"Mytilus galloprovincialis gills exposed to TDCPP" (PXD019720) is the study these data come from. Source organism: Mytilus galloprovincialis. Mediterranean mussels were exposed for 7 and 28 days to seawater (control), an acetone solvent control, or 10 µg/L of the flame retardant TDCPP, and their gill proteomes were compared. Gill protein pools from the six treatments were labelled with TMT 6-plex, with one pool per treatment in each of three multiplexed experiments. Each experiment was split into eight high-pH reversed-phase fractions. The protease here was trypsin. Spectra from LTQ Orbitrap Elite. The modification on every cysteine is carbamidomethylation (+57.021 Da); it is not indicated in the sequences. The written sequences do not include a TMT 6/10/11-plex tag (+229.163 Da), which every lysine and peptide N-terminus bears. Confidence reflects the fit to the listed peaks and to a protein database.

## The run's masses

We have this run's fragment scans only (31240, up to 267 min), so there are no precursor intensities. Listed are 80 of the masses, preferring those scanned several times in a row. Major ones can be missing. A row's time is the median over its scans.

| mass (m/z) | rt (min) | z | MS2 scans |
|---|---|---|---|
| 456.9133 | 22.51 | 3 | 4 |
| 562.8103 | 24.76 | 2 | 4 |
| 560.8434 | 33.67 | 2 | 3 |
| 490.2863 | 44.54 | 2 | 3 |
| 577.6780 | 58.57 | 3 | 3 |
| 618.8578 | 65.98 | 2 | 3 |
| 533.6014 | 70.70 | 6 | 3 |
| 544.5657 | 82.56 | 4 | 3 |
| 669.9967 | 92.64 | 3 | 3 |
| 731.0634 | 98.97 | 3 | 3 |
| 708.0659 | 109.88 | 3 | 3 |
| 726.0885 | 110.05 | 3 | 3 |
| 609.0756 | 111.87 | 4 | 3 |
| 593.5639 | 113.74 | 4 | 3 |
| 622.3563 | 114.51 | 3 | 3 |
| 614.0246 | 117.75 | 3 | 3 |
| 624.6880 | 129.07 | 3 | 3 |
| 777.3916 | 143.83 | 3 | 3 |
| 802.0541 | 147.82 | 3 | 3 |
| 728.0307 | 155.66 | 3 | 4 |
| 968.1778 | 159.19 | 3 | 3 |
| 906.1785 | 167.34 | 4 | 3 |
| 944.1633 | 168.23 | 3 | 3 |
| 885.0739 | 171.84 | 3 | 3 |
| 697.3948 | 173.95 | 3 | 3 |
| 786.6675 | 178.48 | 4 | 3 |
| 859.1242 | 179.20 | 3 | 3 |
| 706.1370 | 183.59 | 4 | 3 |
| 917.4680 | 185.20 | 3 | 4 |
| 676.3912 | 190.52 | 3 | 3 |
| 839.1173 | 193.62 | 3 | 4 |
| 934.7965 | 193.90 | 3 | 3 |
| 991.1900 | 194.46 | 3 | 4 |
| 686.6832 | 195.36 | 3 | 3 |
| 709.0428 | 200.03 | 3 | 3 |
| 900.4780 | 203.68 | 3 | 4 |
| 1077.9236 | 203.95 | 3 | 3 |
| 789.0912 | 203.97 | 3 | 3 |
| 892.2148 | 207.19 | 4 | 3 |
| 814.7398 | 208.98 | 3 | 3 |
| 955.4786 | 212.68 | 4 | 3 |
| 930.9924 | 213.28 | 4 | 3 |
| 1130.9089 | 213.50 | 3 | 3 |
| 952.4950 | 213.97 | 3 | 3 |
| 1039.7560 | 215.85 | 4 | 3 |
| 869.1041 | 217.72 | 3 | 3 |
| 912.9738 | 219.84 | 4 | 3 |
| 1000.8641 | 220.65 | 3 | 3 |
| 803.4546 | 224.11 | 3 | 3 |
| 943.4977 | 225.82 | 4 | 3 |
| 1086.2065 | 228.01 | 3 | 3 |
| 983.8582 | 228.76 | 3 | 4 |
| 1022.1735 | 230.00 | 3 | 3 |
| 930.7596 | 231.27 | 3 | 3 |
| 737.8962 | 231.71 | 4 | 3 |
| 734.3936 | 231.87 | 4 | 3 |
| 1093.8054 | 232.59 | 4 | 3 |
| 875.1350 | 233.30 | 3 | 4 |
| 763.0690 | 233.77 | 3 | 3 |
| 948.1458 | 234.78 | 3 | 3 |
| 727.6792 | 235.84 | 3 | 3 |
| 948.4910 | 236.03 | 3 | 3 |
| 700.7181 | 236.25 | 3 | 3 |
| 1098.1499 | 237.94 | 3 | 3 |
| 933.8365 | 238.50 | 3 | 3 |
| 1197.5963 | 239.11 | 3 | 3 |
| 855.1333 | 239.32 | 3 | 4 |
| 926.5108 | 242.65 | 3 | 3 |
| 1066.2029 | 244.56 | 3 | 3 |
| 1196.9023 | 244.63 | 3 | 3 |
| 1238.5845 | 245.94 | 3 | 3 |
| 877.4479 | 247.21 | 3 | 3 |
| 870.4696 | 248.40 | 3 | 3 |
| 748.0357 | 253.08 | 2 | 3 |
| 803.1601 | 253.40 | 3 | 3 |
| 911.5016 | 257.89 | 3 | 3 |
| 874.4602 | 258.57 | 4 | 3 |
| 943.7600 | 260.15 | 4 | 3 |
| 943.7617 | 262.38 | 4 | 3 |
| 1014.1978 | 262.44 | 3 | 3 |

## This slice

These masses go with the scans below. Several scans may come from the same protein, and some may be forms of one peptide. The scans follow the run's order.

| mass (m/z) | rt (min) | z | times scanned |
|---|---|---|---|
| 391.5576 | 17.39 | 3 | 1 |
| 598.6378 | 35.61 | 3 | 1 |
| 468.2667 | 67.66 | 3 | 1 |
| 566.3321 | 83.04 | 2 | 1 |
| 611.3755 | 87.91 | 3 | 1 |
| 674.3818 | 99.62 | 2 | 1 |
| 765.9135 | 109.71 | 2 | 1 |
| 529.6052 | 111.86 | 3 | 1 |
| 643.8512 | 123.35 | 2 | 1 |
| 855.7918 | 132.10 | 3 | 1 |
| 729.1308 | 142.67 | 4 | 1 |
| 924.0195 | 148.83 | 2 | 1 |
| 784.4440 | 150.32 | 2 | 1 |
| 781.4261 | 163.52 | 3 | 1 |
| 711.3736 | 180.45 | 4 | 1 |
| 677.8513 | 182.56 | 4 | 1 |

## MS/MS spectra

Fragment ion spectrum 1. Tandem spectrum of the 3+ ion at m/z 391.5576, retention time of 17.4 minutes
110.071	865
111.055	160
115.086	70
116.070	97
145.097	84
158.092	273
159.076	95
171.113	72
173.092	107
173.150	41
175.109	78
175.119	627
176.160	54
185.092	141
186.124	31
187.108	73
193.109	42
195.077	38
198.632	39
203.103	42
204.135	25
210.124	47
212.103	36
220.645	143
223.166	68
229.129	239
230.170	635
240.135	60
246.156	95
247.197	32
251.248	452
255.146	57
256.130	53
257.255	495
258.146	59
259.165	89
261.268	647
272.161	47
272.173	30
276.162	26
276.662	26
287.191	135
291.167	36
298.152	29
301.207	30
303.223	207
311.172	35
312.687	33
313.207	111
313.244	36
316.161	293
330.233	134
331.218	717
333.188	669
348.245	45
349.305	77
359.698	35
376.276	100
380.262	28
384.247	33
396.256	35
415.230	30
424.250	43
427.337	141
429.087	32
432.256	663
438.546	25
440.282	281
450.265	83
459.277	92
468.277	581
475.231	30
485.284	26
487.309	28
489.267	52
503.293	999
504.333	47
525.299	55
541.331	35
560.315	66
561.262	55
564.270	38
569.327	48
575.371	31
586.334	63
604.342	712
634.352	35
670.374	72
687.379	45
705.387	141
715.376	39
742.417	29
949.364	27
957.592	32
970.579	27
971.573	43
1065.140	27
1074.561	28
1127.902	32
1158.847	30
Leading candidate: THTTAVSAR (confident)
Protein: phenylalanine--tRNA ligase (MGAL_10B027960, A0A8B6EBF2)
Assigned peaks: y1 at 175.119, y2 at 246.156, y3 at 333.188, y4 at 432.256, y5 at 503.293, y6 at 604.342, y7 at 705.387, b1 at 331.218, b2 at 468.277, b3 at 569.327, b4 at 670.374, y1-NH3 at 158.092, y2-NH3 at 229.129, y3-NH3 at 316.161, y4-NH3 at 415.230, y5-H2O at 485.284, y6-H2O at 586.334, y7-H2O at 687.379, b2-H2O at 450.265, b3-H2O++ at 276.162, a1 at 303.223, a2 at 440.282, a3 at 541.331, internal TA-CO at 145.097, internal SA at 159.076, internal AV at 171.113, internal TA at 173.092, internal TT-CO at 175.109, internal TT-H2O at 185.092, internal VS at 187.108, internal TT at 203.103, internal AVS-H2O at 240.135, internal AVS at 258.146, internal TAV at 272.161, imm H at 110.071, cleaved tag at 230.170

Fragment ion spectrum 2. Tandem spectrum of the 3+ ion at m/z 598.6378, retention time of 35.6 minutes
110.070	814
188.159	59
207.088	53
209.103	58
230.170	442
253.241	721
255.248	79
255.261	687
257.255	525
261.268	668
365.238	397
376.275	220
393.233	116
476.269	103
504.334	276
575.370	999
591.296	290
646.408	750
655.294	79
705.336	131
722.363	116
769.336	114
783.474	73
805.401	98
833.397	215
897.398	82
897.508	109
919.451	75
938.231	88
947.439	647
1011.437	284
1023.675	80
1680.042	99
Leading candidate: YM(ox)DNQNHAAQK (confident)
Protein: DPY30 domain-containing protein (MGAL_10B061985, A0A8B6HE47)
Assigned peaks: y1 at 376.275, y2 at 504.334, y3 at 575.370, y4 at 646.408, y5 at 783.474, y6 at 897.508, b1 at 393.233, b3 at 655.294, b4 at 769.336, b5 at 897.398, b6 at 1011.437, b2-CH4SO at 476.269, b3-CH4SO at 591.296, b4-CH4SO at 705.336, b5-CH4SO at 833.397, b6-CH4SO at 947.439, a1 at 365.238, internal HA at 209.103, imm H at 110.070, cleaved tag at 230.170

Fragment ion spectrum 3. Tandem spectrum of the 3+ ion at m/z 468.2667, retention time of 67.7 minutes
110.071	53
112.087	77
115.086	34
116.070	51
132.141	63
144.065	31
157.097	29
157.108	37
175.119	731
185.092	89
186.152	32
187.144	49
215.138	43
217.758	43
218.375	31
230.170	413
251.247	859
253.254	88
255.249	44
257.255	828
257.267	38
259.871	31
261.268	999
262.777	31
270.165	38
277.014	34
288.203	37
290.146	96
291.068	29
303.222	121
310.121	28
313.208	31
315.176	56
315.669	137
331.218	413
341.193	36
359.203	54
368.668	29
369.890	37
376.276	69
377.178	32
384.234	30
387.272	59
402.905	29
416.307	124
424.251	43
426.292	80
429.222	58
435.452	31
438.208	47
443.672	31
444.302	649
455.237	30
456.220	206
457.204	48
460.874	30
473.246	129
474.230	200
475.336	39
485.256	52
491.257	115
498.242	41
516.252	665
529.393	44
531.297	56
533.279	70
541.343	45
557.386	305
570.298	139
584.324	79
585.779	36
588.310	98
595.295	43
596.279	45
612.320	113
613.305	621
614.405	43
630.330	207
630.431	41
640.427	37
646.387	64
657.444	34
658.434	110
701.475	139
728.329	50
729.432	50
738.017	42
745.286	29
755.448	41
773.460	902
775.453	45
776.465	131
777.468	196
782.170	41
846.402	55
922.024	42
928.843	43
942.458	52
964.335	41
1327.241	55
Leading candidate: TLLTDPSRDR (confident)
Protein: Uncharacterized protein (MGAL_10B077959, A0A8B6D786)
Assigned peaks: y1 at 175.119, y2 at 290.146, y4 at 533.279, y5 at 630.330, y5++ at 315.669, y7 at 846.402, b1 at 331.218, b2 at 444.302, b3 at 557.386, b4 at 658.434, b5 at 773.460, y1-H2O at 157.108, y3-NH3 at 429.222, y4-NH3 at 516.252, y5-H2O at 612.320, y5-NH3 at 613.305, y6-NH3 at 728.329, y8-NH3 at 942.458, b2-H2O at 426.292, b4-H2O at 640.427, b5-H2O at 755.448, a1 at 303.222, a2 at 416.307, a3 at 529.393, internal PS-CO at 157.097, internal PS at 185.092, internal LT-CO at 187.144, internal LT at 215.138, internal PSR at 341.193, internal DPSR at 456.220, imm R-NH3 at 112.087, cleaved tag at 230.170

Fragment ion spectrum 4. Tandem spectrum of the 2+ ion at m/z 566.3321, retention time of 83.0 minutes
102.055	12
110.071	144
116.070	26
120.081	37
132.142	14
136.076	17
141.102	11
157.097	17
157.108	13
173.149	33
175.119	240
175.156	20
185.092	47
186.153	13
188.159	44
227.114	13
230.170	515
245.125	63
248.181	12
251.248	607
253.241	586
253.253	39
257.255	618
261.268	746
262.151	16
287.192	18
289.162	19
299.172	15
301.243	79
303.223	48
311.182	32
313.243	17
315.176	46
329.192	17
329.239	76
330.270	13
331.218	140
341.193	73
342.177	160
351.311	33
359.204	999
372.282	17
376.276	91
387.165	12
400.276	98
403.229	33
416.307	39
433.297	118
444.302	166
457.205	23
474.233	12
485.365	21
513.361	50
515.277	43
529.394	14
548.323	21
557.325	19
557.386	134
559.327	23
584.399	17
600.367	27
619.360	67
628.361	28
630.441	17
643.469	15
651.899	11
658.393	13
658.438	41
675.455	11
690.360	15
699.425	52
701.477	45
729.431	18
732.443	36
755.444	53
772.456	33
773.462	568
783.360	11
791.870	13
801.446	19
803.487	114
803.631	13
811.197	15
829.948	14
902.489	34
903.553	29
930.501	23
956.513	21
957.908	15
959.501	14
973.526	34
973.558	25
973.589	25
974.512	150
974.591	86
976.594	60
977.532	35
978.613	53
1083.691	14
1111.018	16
Against scan 3, this peptide measures about 271.13 Da lighter. Shared peaks include that scan's b1, b2, b3, b4, b5 and y1. Moved by the same mass: that scan's y4 to 262.151 (y2 here), y5 to 359.204 (y3 here).
Leading candidate: TLLTDPSR (confident)
Protein: Uncharacterized protein (MGAL_10B077959, A0A8B6D786)
Assigned peaks: y1 at 175.119, y2 at 262.151, y3 at 359.204, y4 at 474.233, y7 at 801.446, b1 at 331.218, b2 at 444.302, b3 at 557.386, b4 at 658.438, b5 at 773.462, y1-H2O at 157.108, y2-NH3 at 245.125, y3-H2O at 341.193, y3-NH3 at 342.177, y4-NH3 at 457.205, b5-H2O at 755.444, a1 at 303.223, a2 at 416.307, a3 at 529.394, a4 at 630.441, precursor-H2O++ at 557.325, cleaved tag at 230.170

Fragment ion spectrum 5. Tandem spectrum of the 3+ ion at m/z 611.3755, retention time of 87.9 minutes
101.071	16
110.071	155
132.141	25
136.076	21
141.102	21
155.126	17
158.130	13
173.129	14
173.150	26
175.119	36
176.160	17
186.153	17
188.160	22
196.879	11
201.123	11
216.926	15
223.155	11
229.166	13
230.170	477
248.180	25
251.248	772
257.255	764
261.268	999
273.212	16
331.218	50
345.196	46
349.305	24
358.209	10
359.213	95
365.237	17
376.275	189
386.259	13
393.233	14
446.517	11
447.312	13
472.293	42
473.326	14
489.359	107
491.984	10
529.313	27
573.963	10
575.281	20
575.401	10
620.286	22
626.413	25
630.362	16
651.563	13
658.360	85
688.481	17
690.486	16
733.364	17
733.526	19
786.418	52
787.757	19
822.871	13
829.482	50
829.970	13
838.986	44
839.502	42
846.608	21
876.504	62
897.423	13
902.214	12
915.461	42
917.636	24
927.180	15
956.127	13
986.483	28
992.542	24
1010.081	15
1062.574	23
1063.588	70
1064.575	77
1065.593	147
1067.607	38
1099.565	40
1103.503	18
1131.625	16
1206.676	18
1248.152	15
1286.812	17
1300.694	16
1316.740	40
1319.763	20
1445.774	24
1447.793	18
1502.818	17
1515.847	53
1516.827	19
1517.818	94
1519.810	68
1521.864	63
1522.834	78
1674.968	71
Leading candidate: ELGEQEALKK (probable)
Protein: Uncharacterized protein (MGAL_10B038345, A0A8B6E769)
Assigned peaks: y1 at 376.275, y2 at 733.526, y3 at 846.608, y4 at 917.636, b1 at 359.213, b2 at 472.293, b3 at 529.313, b4 at 658.360, b5 at 786.418, b6 at 915.461, b7 at 986.483, b8 at 1099.565, a1 at 331.218, a4 at 630.362, imm Q at 101.071, cleaved tag at 230.170

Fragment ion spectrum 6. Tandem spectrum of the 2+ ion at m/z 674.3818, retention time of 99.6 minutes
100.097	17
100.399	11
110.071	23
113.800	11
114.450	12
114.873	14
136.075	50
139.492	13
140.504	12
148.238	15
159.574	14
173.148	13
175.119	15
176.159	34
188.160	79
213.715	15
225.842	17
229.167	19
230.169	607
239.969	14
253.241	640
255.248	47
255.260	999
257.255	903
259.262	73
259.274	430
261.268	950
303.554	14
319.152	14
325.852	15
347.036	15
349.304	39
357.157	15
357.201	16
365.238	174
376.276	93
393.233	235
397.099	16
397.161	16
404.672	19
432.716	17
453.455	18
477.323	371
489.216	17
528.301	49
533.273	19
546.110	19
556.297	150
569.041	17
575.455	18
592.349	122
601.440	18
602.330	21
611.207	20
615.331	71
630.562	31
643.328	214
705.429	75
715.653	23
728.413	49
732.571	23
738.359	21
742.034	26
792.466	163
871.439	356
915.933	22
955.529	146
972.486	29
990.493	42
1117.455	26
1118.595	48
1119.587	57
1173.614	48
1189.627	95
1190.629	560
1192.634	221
Leading candidate: YYSIDTK (confident)
Protein: Alpha-galactosidase (MGAL_10B030164, A0A8B6FIB0)
Assigned peaks: y1 at 376.276, y2 at 477.323, y3 at 592.349, y4 at 705.429, y5 at 792.466, y6 at 955.529, b1 at 393.233, b2 at 556.297, b3 at 643.328, b5 at 871.439, b6 at 972.486, a1 at 365.238, a2 at 528.301, a3 at 615.331, imm Y at 136.075, cleaved tag at 230.169

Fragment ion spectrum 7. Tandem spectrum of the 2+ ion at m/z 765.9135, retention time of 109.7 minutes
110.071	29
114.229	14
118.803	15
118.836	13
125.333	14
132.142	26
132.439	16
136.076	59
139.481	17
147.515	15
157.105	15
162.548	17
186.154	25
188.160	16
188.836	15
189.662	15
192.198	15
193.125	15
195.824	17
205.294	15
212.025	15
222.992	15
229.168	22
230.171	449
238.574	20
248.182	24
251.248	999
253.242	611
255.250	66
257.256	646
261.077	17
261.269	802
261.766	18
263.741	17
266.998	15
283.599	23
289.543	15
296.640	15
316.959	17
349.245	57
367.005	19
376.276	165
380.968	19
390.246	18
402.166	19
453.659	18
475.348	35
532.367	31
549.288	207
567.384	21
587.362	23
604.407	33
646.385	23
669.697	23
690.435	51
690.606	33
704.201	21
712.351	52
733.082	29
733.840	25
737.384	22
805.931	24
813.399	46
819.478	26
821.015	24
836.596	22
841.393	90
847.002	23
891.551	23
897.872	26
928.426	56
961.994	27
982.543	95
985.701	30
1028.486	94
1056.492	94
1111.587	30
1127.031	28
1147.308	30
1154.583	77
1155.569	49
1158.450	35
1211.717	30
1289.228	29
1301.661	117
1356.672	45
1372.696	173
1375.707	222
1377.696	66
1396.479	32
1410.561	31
Leading candidate: FGDYESQVK (confident)
Protein: TAR DNA-binding protein 43 (MGAL_10B069397, A0A8B6E5C5)
Assigned peaks: y1 at 376.276, y2 at 475.348, y4 at 690.435, y5 at 819.478, y6 at 982.543, y8 at 1154.583, b3 at 549.288, b4 at 712.351, b5 at 841.393, b6 at 928.426, b7 at 1056.492, a1 at 349.245, a5 at 813.399, a7 at 1028.486, imm Y at 136.076, cleaved tag at 230.171

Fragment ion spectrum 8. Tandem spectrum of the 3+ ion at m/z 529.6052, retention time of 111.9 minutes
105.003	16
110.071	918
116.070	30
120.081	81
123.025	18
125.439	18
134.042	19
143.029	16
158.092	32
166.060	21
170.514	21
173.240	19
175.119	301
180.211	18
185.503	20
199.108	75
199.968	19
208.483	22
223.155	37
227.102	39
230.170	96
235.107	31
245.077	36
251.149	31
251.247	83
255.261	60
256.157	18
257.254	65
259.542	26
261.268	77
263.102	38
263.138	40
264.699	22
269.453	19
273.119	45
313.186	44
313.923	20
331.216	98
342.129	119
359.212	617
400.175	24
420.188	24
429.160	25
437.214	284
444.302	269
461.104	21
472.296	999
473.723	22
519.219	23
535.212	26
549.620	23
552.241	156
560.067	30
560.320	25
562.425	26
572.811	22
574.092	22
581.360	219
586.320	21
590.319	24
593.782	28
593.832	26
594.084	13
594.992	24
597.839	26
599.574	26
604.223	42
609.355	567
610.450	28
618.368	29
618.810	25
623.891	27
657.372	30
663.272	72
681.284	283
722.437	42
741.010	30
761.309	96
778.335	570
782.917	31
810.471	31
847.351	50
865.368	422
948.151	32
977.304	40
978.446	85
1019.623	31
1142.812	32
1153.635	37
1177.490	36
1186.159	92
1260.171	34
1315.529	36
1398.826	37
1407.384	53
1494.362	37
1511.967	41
Leading candidate: EIHLSPEDFDR (confident)
Protein: Advillin (MGAL_10B008156, A0A8B6BW94)
Assigned peaks: y1 at 175.119, y3 at 437.214, y4 at 552.241, y5 at 681.284, y6 at 778.335, y7 at 865.368, y8 at 978.446, b1 at 359.212, b2 at 472.296, b3 at 609.355, b4 at 722.437, y1-NH3 at 158.092, y2-NH3 at 273.119, y3-NH3 at 420.188, y4-NH3 at 535.212, y5-H2O at 663.272, y6-NH3 at 761.309, y7-H2O at 847.351, a1 at 331.216, a2 at 444.302, a3 at 581.360, internal PE-CO at 199.108, internal IH-CO at 223.155, internal PE at 227.102, internal DF-CO at 235.107, internal ED at 245.077, internal IH at 251.149, internal DF at 263.102, internal PED at 342.129, internal SPED at 429.160, internal PEDFD at 604.223, imm H at 110.071, imm F at 120.081, cleaved tag at 230.170

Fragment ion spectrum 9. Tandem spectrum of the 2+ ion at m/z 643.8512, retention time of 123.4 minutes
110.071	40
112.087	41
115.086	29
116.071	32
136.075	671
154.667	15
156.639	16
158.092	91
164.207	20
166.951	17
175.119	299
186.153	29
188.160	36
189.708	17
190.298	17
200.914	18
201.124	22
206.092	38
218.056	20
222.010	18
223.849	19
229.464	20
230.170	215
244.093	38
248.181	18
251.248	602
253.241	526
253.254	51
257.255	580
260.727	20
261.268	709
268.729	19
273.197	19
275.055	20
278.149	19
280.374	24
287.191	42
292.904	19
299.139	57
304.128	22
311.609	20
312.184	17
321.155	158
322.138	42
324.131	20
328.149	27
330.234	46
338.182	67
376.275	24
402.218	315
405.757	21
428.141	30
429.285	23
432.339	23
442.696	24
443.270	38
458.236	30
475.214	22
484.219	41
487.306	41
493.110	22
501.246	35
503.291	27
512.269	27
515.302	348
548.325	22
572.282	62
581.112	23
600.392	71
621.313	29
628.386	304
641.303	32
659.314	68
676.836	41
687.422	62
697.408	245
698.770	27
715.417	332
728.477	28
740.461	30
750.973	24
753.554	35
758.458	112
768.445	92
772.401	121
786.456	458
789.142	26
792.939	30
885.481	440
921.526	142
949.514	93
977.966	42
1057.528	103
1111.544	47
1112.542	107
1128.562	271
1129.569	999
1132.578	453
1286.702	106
Leading candidate: GDLISAYYR (confident)
Protein: Proline iminopeptidase (MGAL_10B006652, A0A8B6FIV8)
Assigned peaks: y1 at 175.119, y2 at 338.182, y3 at 501.246, y4 at 572.282, y5 at 659.314, y6 at 772.401, y7 at 885.481, b1 at 287.191, b2 at 402.218, b3 at 515.302, b4 at 628.386, b5 at 715.417, b6 at 786.456, b7 at 949.514, y1-NH3 at 158.092, y2-NH3 at 321.155, y3-NH3 at 484.219, y5-H2O at 641.303, b5-H2O at 697.408, b6-H2O at 768.445, a3 at 487.306, a4 at 600.392, a5 at 687.422, a6 at 758.458, a7 at 921.526, precursor at 1286.702, internal SAY-H2O at 304.128, internal SAY at 322.138, imm R-NH3 at 112.087, imm Y at 136.075, cleaved tag at 230.170

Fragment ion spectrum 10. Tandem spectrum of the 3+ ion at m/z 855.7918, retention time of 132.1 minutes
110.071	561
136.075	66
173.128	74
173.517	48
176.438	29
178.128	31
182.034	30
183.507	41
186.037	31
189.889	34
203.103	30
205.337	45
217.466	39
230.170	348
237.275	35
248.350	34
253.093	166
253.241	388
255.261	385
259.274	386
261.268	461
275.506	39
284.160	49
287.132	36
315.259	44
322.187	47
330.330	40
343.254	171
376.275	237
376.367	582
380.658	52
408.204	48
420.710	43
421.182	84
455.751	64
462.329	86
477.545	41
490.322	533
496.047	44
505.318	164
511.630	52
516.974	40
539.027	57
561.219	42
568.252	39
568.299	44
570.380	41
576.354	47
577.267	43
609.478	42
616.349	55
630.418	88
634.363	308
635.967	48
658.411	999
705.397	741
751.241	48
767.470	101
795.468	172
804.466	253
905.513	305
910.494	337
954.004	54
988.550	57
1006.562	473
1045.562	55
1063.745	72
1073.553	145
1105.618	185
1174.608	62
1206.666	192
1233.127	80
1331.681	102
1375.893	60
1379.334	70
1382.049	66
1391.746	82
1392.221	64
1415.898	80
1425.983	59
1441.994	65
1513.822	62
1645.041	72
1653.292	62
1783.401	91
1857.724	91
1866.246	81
Leading candidate: LFPAHDYTGQTVTTVAEEK (confident)
Protein: Persulfide dioxygenase ETHE1, mitochondrial (MGAL_10B028563, A0A8B6D2Y8)
Assigned peaks: y1 at 376.275, y2 at 505.318, y3 at 634.363, y4 at 705.397, y5 at 804.466, y6 at 905.513, y7 at 1006.562, y8 at 1105.618, y9 at 1206.666, y11 at 1391.746, b1 at 343.254, b2 at 490.322, b4 at 658.411, b5 at 795.468, b6 at 910.494, b6++ at 455.751, b7 at 1073.553, b8 at 1174.608, y3-H2O at 616.349, y7-H2O at 988.550, a1 at 315.259, a2 at 462.329, a4 at 630.418, a5 at 767.470, a7 at 1045.562, internal TT at 203.103, internal HD at 253.093, internal TGQ at 287.132, internal PAHD at 421.182, imm H at 110.071, imm Y at 136.075, cleaved tag at 230.170

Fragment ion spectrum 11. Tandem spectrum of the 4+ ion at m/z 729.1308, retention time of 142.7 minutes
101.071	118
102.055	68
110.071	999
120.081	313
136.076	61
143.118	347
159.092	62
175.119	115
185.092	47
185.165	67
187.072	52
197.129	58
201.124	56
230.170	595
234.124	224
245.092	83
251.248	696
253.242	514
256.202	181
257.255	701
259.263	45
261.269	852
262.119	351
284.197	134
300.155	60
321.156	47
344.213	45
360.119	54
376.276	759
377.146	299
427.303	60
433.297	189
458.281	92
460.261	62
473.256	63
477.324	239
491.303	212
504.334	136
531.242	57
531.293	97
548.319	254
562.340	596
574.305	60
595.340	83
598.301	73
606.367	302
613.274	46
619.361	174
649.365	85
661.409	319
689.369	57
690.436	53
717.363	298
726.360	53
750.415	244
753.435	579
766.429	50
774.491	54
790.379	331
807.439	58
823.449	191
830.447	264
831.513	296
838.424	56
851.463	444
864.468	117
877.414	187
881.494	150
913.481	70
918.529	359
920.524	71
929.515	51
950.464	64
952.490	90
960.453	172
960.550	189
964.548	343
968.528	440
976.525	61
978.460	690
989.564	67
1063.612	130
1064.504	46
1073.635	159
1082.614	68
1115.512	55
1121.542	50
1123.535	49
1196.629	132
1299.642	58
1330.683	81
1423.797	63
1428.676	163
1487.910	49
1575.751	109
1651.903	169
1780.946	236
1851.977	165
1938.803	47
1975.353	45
Leading candidate: NETTDSTHLAEFHQIEGLVADK (confident)
Protein: phenylalanine--tRNA ligase (MGAL_10B027960, A0A8B6EBF2)
Assigned peaks: y1 at 376.276, y2 at 491.303, y3 at 562.340, y4 at 661.409, y5 at 774.491, y6 at 831.513, y7 at 960.550, y8 at 1073.635, y15++ at 968.528, b1 at 344.213, b2 at 473.256, b3 at 574.305, b5 at 790.379, b6 at 877.414, b7 at 978.460, b8 at 1115.512, b10 at 1299.642, b11 at 1428.676, b12 at 1575.751, b7-H2O at 960.453, a7 at 950.464, internal LVA at 284.197, internal IEG at 300.155, imm Q at 101.071, imm E at 102.055, imm H at 110.071, imm F at 120.081, cleaved tag at 230.170

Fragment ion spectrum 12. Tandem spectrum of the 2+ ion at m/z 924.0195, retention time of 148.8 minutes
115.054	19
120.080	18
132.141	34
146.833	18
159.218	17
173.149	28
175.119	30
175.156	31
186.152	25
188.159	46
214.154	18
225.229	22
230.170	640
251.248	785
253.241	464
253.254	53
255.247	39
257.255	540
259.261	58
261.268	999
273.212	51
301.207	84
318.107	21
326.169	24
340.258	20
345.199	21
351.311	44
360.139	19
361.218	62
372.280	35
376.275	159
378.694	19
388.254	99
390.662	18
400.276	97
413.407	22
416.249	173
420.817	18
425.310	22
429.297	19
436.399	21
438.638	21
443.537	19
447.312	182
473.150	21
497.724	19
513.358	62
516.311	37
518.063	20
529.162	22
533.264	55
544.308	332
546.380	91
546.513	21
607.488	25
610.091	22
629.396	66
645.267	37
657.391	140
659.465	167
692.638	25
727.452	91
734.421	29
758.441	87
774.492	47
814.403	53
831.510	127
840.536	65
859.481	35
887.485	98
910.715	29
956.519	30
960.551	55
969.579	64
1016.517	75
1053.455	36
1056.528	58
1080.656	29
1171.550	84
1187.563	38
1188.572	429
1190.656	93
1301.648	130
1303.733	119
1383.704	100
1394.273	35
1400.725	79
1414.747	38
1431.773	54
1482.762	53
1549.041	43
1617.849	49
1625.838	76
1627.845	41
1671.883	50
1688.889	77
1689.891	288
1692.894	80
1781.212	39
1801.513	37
Leading candidate: WQLTEEGDIVAK (confident)
Protein: phenylalanine--tRNA ligase (MGAL_10B027960, A0A8B6EBF2)
Assigned peaks: y1 at 376.275, y2 at 447.312, y3 at 546.380, y4 at 659.465, y5 at 774.492, y6 at 831.510, y7 at 960.551, y9 at 1190.656, y10 at 1303.733, y11 at 1431.773, b1 at 416.249, b2 at 544.308, b3 at 657.391, b4 at 758.441, b5 at 887.485, b6 at 1016.517, b8 at 1188.572, b9 at 1301.648, b10 at 1400.725, y11-NH3 at 1414.747, b7-NH3 at 1056.528, b8-NH3 at 1171.550, b10-NH3 at 1383.704, a1 at 388.254, a2 at 516.311, a3 at 629.396, a5 at 859.481, internal TEE at 360.139, cleaved tag at 230.170

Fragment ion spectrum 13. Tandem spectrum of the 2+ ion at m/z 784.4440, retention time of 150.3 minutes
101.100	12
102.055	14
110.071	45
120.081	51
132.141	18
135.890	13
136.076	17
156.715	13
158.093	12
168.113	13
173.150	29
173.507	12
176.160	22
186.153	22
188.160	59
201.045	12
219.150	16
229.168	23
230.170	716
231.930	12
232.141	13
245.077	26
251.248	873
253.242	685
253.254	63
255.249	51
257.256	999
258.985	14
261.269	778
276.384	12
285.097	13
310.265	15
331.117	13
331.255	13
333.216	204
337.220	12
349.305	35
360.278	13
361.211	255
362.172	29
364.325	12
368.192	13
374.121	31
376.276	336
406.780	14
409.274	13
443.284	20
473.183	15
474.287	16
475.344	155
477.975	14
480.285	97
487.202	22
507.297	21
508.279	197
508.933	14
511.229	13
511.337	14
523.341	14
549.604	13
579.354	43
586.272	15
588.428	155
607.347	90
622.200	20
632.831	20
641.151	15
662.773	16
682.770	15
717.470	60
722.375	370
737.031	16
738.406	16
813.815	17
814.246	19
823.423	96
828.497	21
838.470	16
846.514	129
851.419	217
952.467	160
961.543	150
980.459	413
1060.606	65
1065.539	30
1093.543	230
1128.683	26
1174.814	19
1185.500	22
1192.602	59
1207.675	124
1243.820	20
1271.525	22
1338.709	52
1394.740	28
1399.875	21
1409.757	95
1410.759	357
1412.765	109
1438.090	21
Leading candidate: MFVDEELVK (confident)
Protein: Proline iminopeptidase (MGAL_10B006652, A0A8B6FIV8)
Assigned peaks: y1 at 376.276, y2 at 475.344, y3 at 588.428, y4 at 717.470, y5 at 846.514, y6 at 961.543, y7 at 1060.606, y8 at 1207.675, b1 at 361.211, b2 at 508.279, b3 at 607.347, b4 at 722.375, b5 at 851.419, b6 at 980.459, b7 at 1093.543, b8 at 1192.602, y5-H2O at 828.497, a1 at 333.216, a2 at 480.285, a3 at 579.354, a5 at 823.423, a6 at 952.467, internal FVD at 362.172, internal DEE at 374.121, internal DEEL at 487.202, imm E at 102.055, imm F at 120.081, cleaved tag at 230.170

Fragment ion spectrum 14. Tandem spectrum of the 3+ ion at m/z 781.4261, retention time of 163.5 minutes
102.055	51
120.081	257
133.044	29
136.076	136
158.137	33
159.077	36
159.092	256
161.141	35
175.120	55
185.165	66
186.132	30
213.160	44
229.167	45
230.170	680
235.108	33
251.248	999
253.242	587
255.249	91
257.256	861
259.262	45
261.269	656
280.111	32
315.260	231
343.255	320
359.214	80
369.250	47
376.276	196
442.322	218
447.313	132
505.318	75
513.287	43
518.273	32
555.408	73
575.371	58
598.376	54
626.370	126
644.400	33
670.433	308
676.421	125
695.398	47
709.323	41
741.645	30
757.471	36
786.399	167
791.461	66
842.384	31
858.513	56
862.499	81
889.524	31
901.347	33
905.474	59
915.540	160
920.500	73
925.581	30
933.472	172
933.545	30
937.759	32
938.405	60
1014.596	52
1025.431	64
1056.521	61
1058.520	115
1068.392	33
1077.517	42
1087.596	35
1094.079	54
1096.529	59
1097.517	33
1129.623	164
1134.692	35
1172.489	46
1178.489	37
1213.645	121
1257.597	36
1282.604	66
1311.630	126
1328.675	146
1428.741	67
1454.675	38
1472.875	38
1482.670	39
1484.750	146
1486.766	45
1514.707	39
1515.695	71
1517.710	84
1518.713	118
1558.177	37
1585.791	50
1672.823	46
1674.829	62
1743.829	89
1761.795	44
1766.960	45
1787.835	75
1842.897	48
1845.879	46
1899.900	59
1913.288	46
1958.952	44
Leading candidate: IVLDSTGVDFEEFREK (confident)
Protein: ADF-H domain-containing protein (MGAL_10B009277, A0A8B6CEA7)
Assigned peaks: y1 at 376.276, y2 at 505.318, y7 at 1213.645, y8 at 1328.675, y10 at 1484.750, y11 at 1585.791, y12 at 1672.823, y13 at 1787.835, b1 at 343.255, b2 at 442.322, b3 at 555.408, b4 at 670.433, b5 at 757.471, b6 at 858.513, b7 at 915.540, b8 at 1014.596, b9 at 1129.623, y3-NH3 at 644.400, y4-NH3 at 791.461, y5-NH3 at 920.500, y8-NH3 at 1311.630, a1 at 315.260, imm E at 102.055, imm F at 120.081, cleaved tag at 230.170

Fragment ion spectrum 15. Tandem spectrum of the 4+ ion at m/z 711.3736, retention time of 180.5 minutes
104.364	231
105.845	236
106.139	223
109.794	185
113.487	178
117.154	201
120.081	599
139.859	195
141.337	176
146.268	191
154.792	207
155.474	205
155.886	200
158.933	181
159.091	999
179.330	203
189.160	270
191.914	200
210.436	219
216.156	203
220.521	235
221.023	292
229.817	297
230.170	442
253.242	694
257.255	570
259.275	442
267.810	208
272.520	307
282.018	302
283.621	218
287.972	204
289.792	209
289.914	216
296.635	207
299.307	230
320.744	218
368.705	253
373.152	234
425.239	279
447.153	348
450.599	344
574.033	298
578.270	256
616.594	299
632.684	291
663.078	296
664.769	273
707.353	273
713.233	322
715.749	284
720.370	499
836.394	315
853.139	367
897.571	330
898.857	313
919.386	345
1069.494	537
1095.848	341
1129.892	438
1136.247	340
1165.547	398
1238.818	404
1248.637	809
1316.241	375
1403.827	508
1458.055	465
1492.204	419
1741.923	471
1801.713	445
Leading candidate: KDDSETNWLLLSFDDDNK (possible)
Protein: ADF-H domain-containing protein (MGAL_10B009277, A0A8B6CEA7), if the peptide is right
Assigned peaks: y4 at 720.370, y7 at 1069.494, b7 at 1248.637, y8-NH3 at 1165.547, imm F at 120.081, imm W at 159.091, cleaved tag at 230.170

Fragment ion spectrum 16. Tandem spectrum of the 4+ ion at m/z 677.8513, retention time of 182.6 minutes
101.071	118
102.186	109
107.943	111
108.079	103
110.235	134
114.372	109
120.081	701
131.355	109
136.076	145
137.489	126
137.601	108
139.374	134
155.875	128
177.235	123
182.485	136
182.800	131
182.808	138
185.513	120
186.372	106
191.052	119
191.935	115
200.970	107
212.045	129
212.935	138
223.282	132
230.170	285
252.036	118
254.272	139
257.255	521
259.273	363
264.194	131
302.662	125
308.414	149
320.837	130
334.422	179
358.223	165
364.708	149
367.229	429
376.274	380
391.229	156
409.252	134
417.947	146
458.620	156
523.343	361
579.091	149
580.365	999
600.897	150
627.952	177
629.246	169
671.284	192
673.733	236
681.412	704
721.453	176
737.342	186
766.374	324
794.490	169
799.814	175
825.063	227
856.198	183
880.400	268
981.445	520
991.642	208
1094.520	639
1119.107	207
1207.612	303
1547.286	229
Leading candidate: HPEGDDTLLQFTSDELTGFK (confident)
Protein: Alpha-galactosidase (MGAL_10B030164, A0A8B6FIB0)
Assigned peaks: y1 at 376.274, y2 at 523.343, y3 at 580.365, y4 at 681.412, y5 at 794.490, b1 at 367.229, b6 at 880.400, b7 at 981.445, b8 at 1094.520, b9 at 1207.612, imm Q at 101.071, imm F at 120.081, cleaved tag at 230.170

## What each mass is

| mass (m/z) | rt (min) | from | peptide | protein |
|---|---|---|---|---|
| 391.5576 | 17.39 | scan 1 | THTTAVSAR | phenylalanine--tRNA ligase (A0A8B6EBF2) |
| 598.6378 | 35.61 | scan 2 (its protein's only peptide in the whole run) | YM(ox)DNQNHAAQK | DPY30 domain-containing protein (A0A8B6HE47) (rests on one peptide) |
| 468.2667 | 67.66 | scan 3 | TLLTDPSRDR | Uncharacterized protein (A0A8B6D786) |
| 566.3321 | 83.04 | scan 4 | TLLTDPSR | Uncharacterized protein (A0A8B6D786) |
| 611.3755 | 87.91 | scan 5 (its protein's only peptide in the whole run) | ELGEQEALKK | Uncharacterized protein (A0A8B6E769) (rests on one peptide) |
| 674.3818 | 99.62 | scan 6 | YYSIDTK | Alpha-galactosidase (A0A8B6FIB0) |
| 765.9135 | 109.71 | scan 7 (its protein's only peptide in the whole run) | FGDYESQVK | TAR DNA-binding protein 43 (A0A8B6E5C5) (rests on one peptide) |
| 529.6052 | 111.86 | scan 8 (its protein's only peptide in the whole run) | EIHLSPEDFDR | Advillin (A0A8B6BW94) (rests on one peptide) |
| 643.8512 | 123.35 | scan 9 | GDLISAYYR | Proline iminopeptidase (A0A8B6FIV8) |
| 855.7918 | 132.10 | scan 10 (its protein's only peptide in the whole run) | LFPAHDYTGQTVTTVAEEK | Persulfide dioxygenase ETHE1, mitochondrial (A0A8B6D2Y8) (rests on one peptide) |
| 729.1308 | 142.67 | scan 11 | NETTDSTHLAEFHQIEGLVADK | phenylalanine--tRNA ligase (A0A8B6EBF2) |
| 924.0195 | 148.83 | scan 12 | WQLTEEGDIVAK | phenylalanine--tRNA ligase (A0A8B6EBF2) |
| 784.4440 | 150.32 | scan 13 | MFVDEELVK | Proline iminopeptidase (A0A8B6FIV8) |
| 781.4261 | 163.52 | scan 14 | IVLDSTGVDFEEFREK | ADF-H domain-containing protein (A0A8B6CEA7) |
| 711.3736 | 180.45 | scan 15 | KDDSETNWLLLSFDDDNK (uncertain) | ADF-H domain-containing protein (A0A8B6CEA7), if the peptide is right |
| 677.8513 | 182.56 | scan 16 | HPEGDDTLLQFTSDELTGFK | Alpha-galactosidase (A0A8B6FIB0) |

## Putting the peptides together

- Scans 1, 11 and 12: 3 peptides of phenylalanine--tRNA ligase (MGAL_10B027960, A0A8B6EBF2). These scans cover residues 58-69, 322-330 and 355-376 of its 496 residues.
- Scans 3 and 4: 2 peptides of Uncharacterized protein (MGAL_10B077959, A0A8B6D786). These scans cover residues 31-40 of its 169 residues.
- Scans 6 and 16: 2 peptides of Alpha-galactosidase (MGAL_10B030164, A0A8B6FIB0). These scans cover residues 36-55 and 111-117 of its 595 residues.
- Scans 9 and 13: 2 peptides of Proline iminopeptidase (MGAL_10B006652, A0A8B6FIV8). These scans cover residues 175-183 and 210-218 of its 318 residues.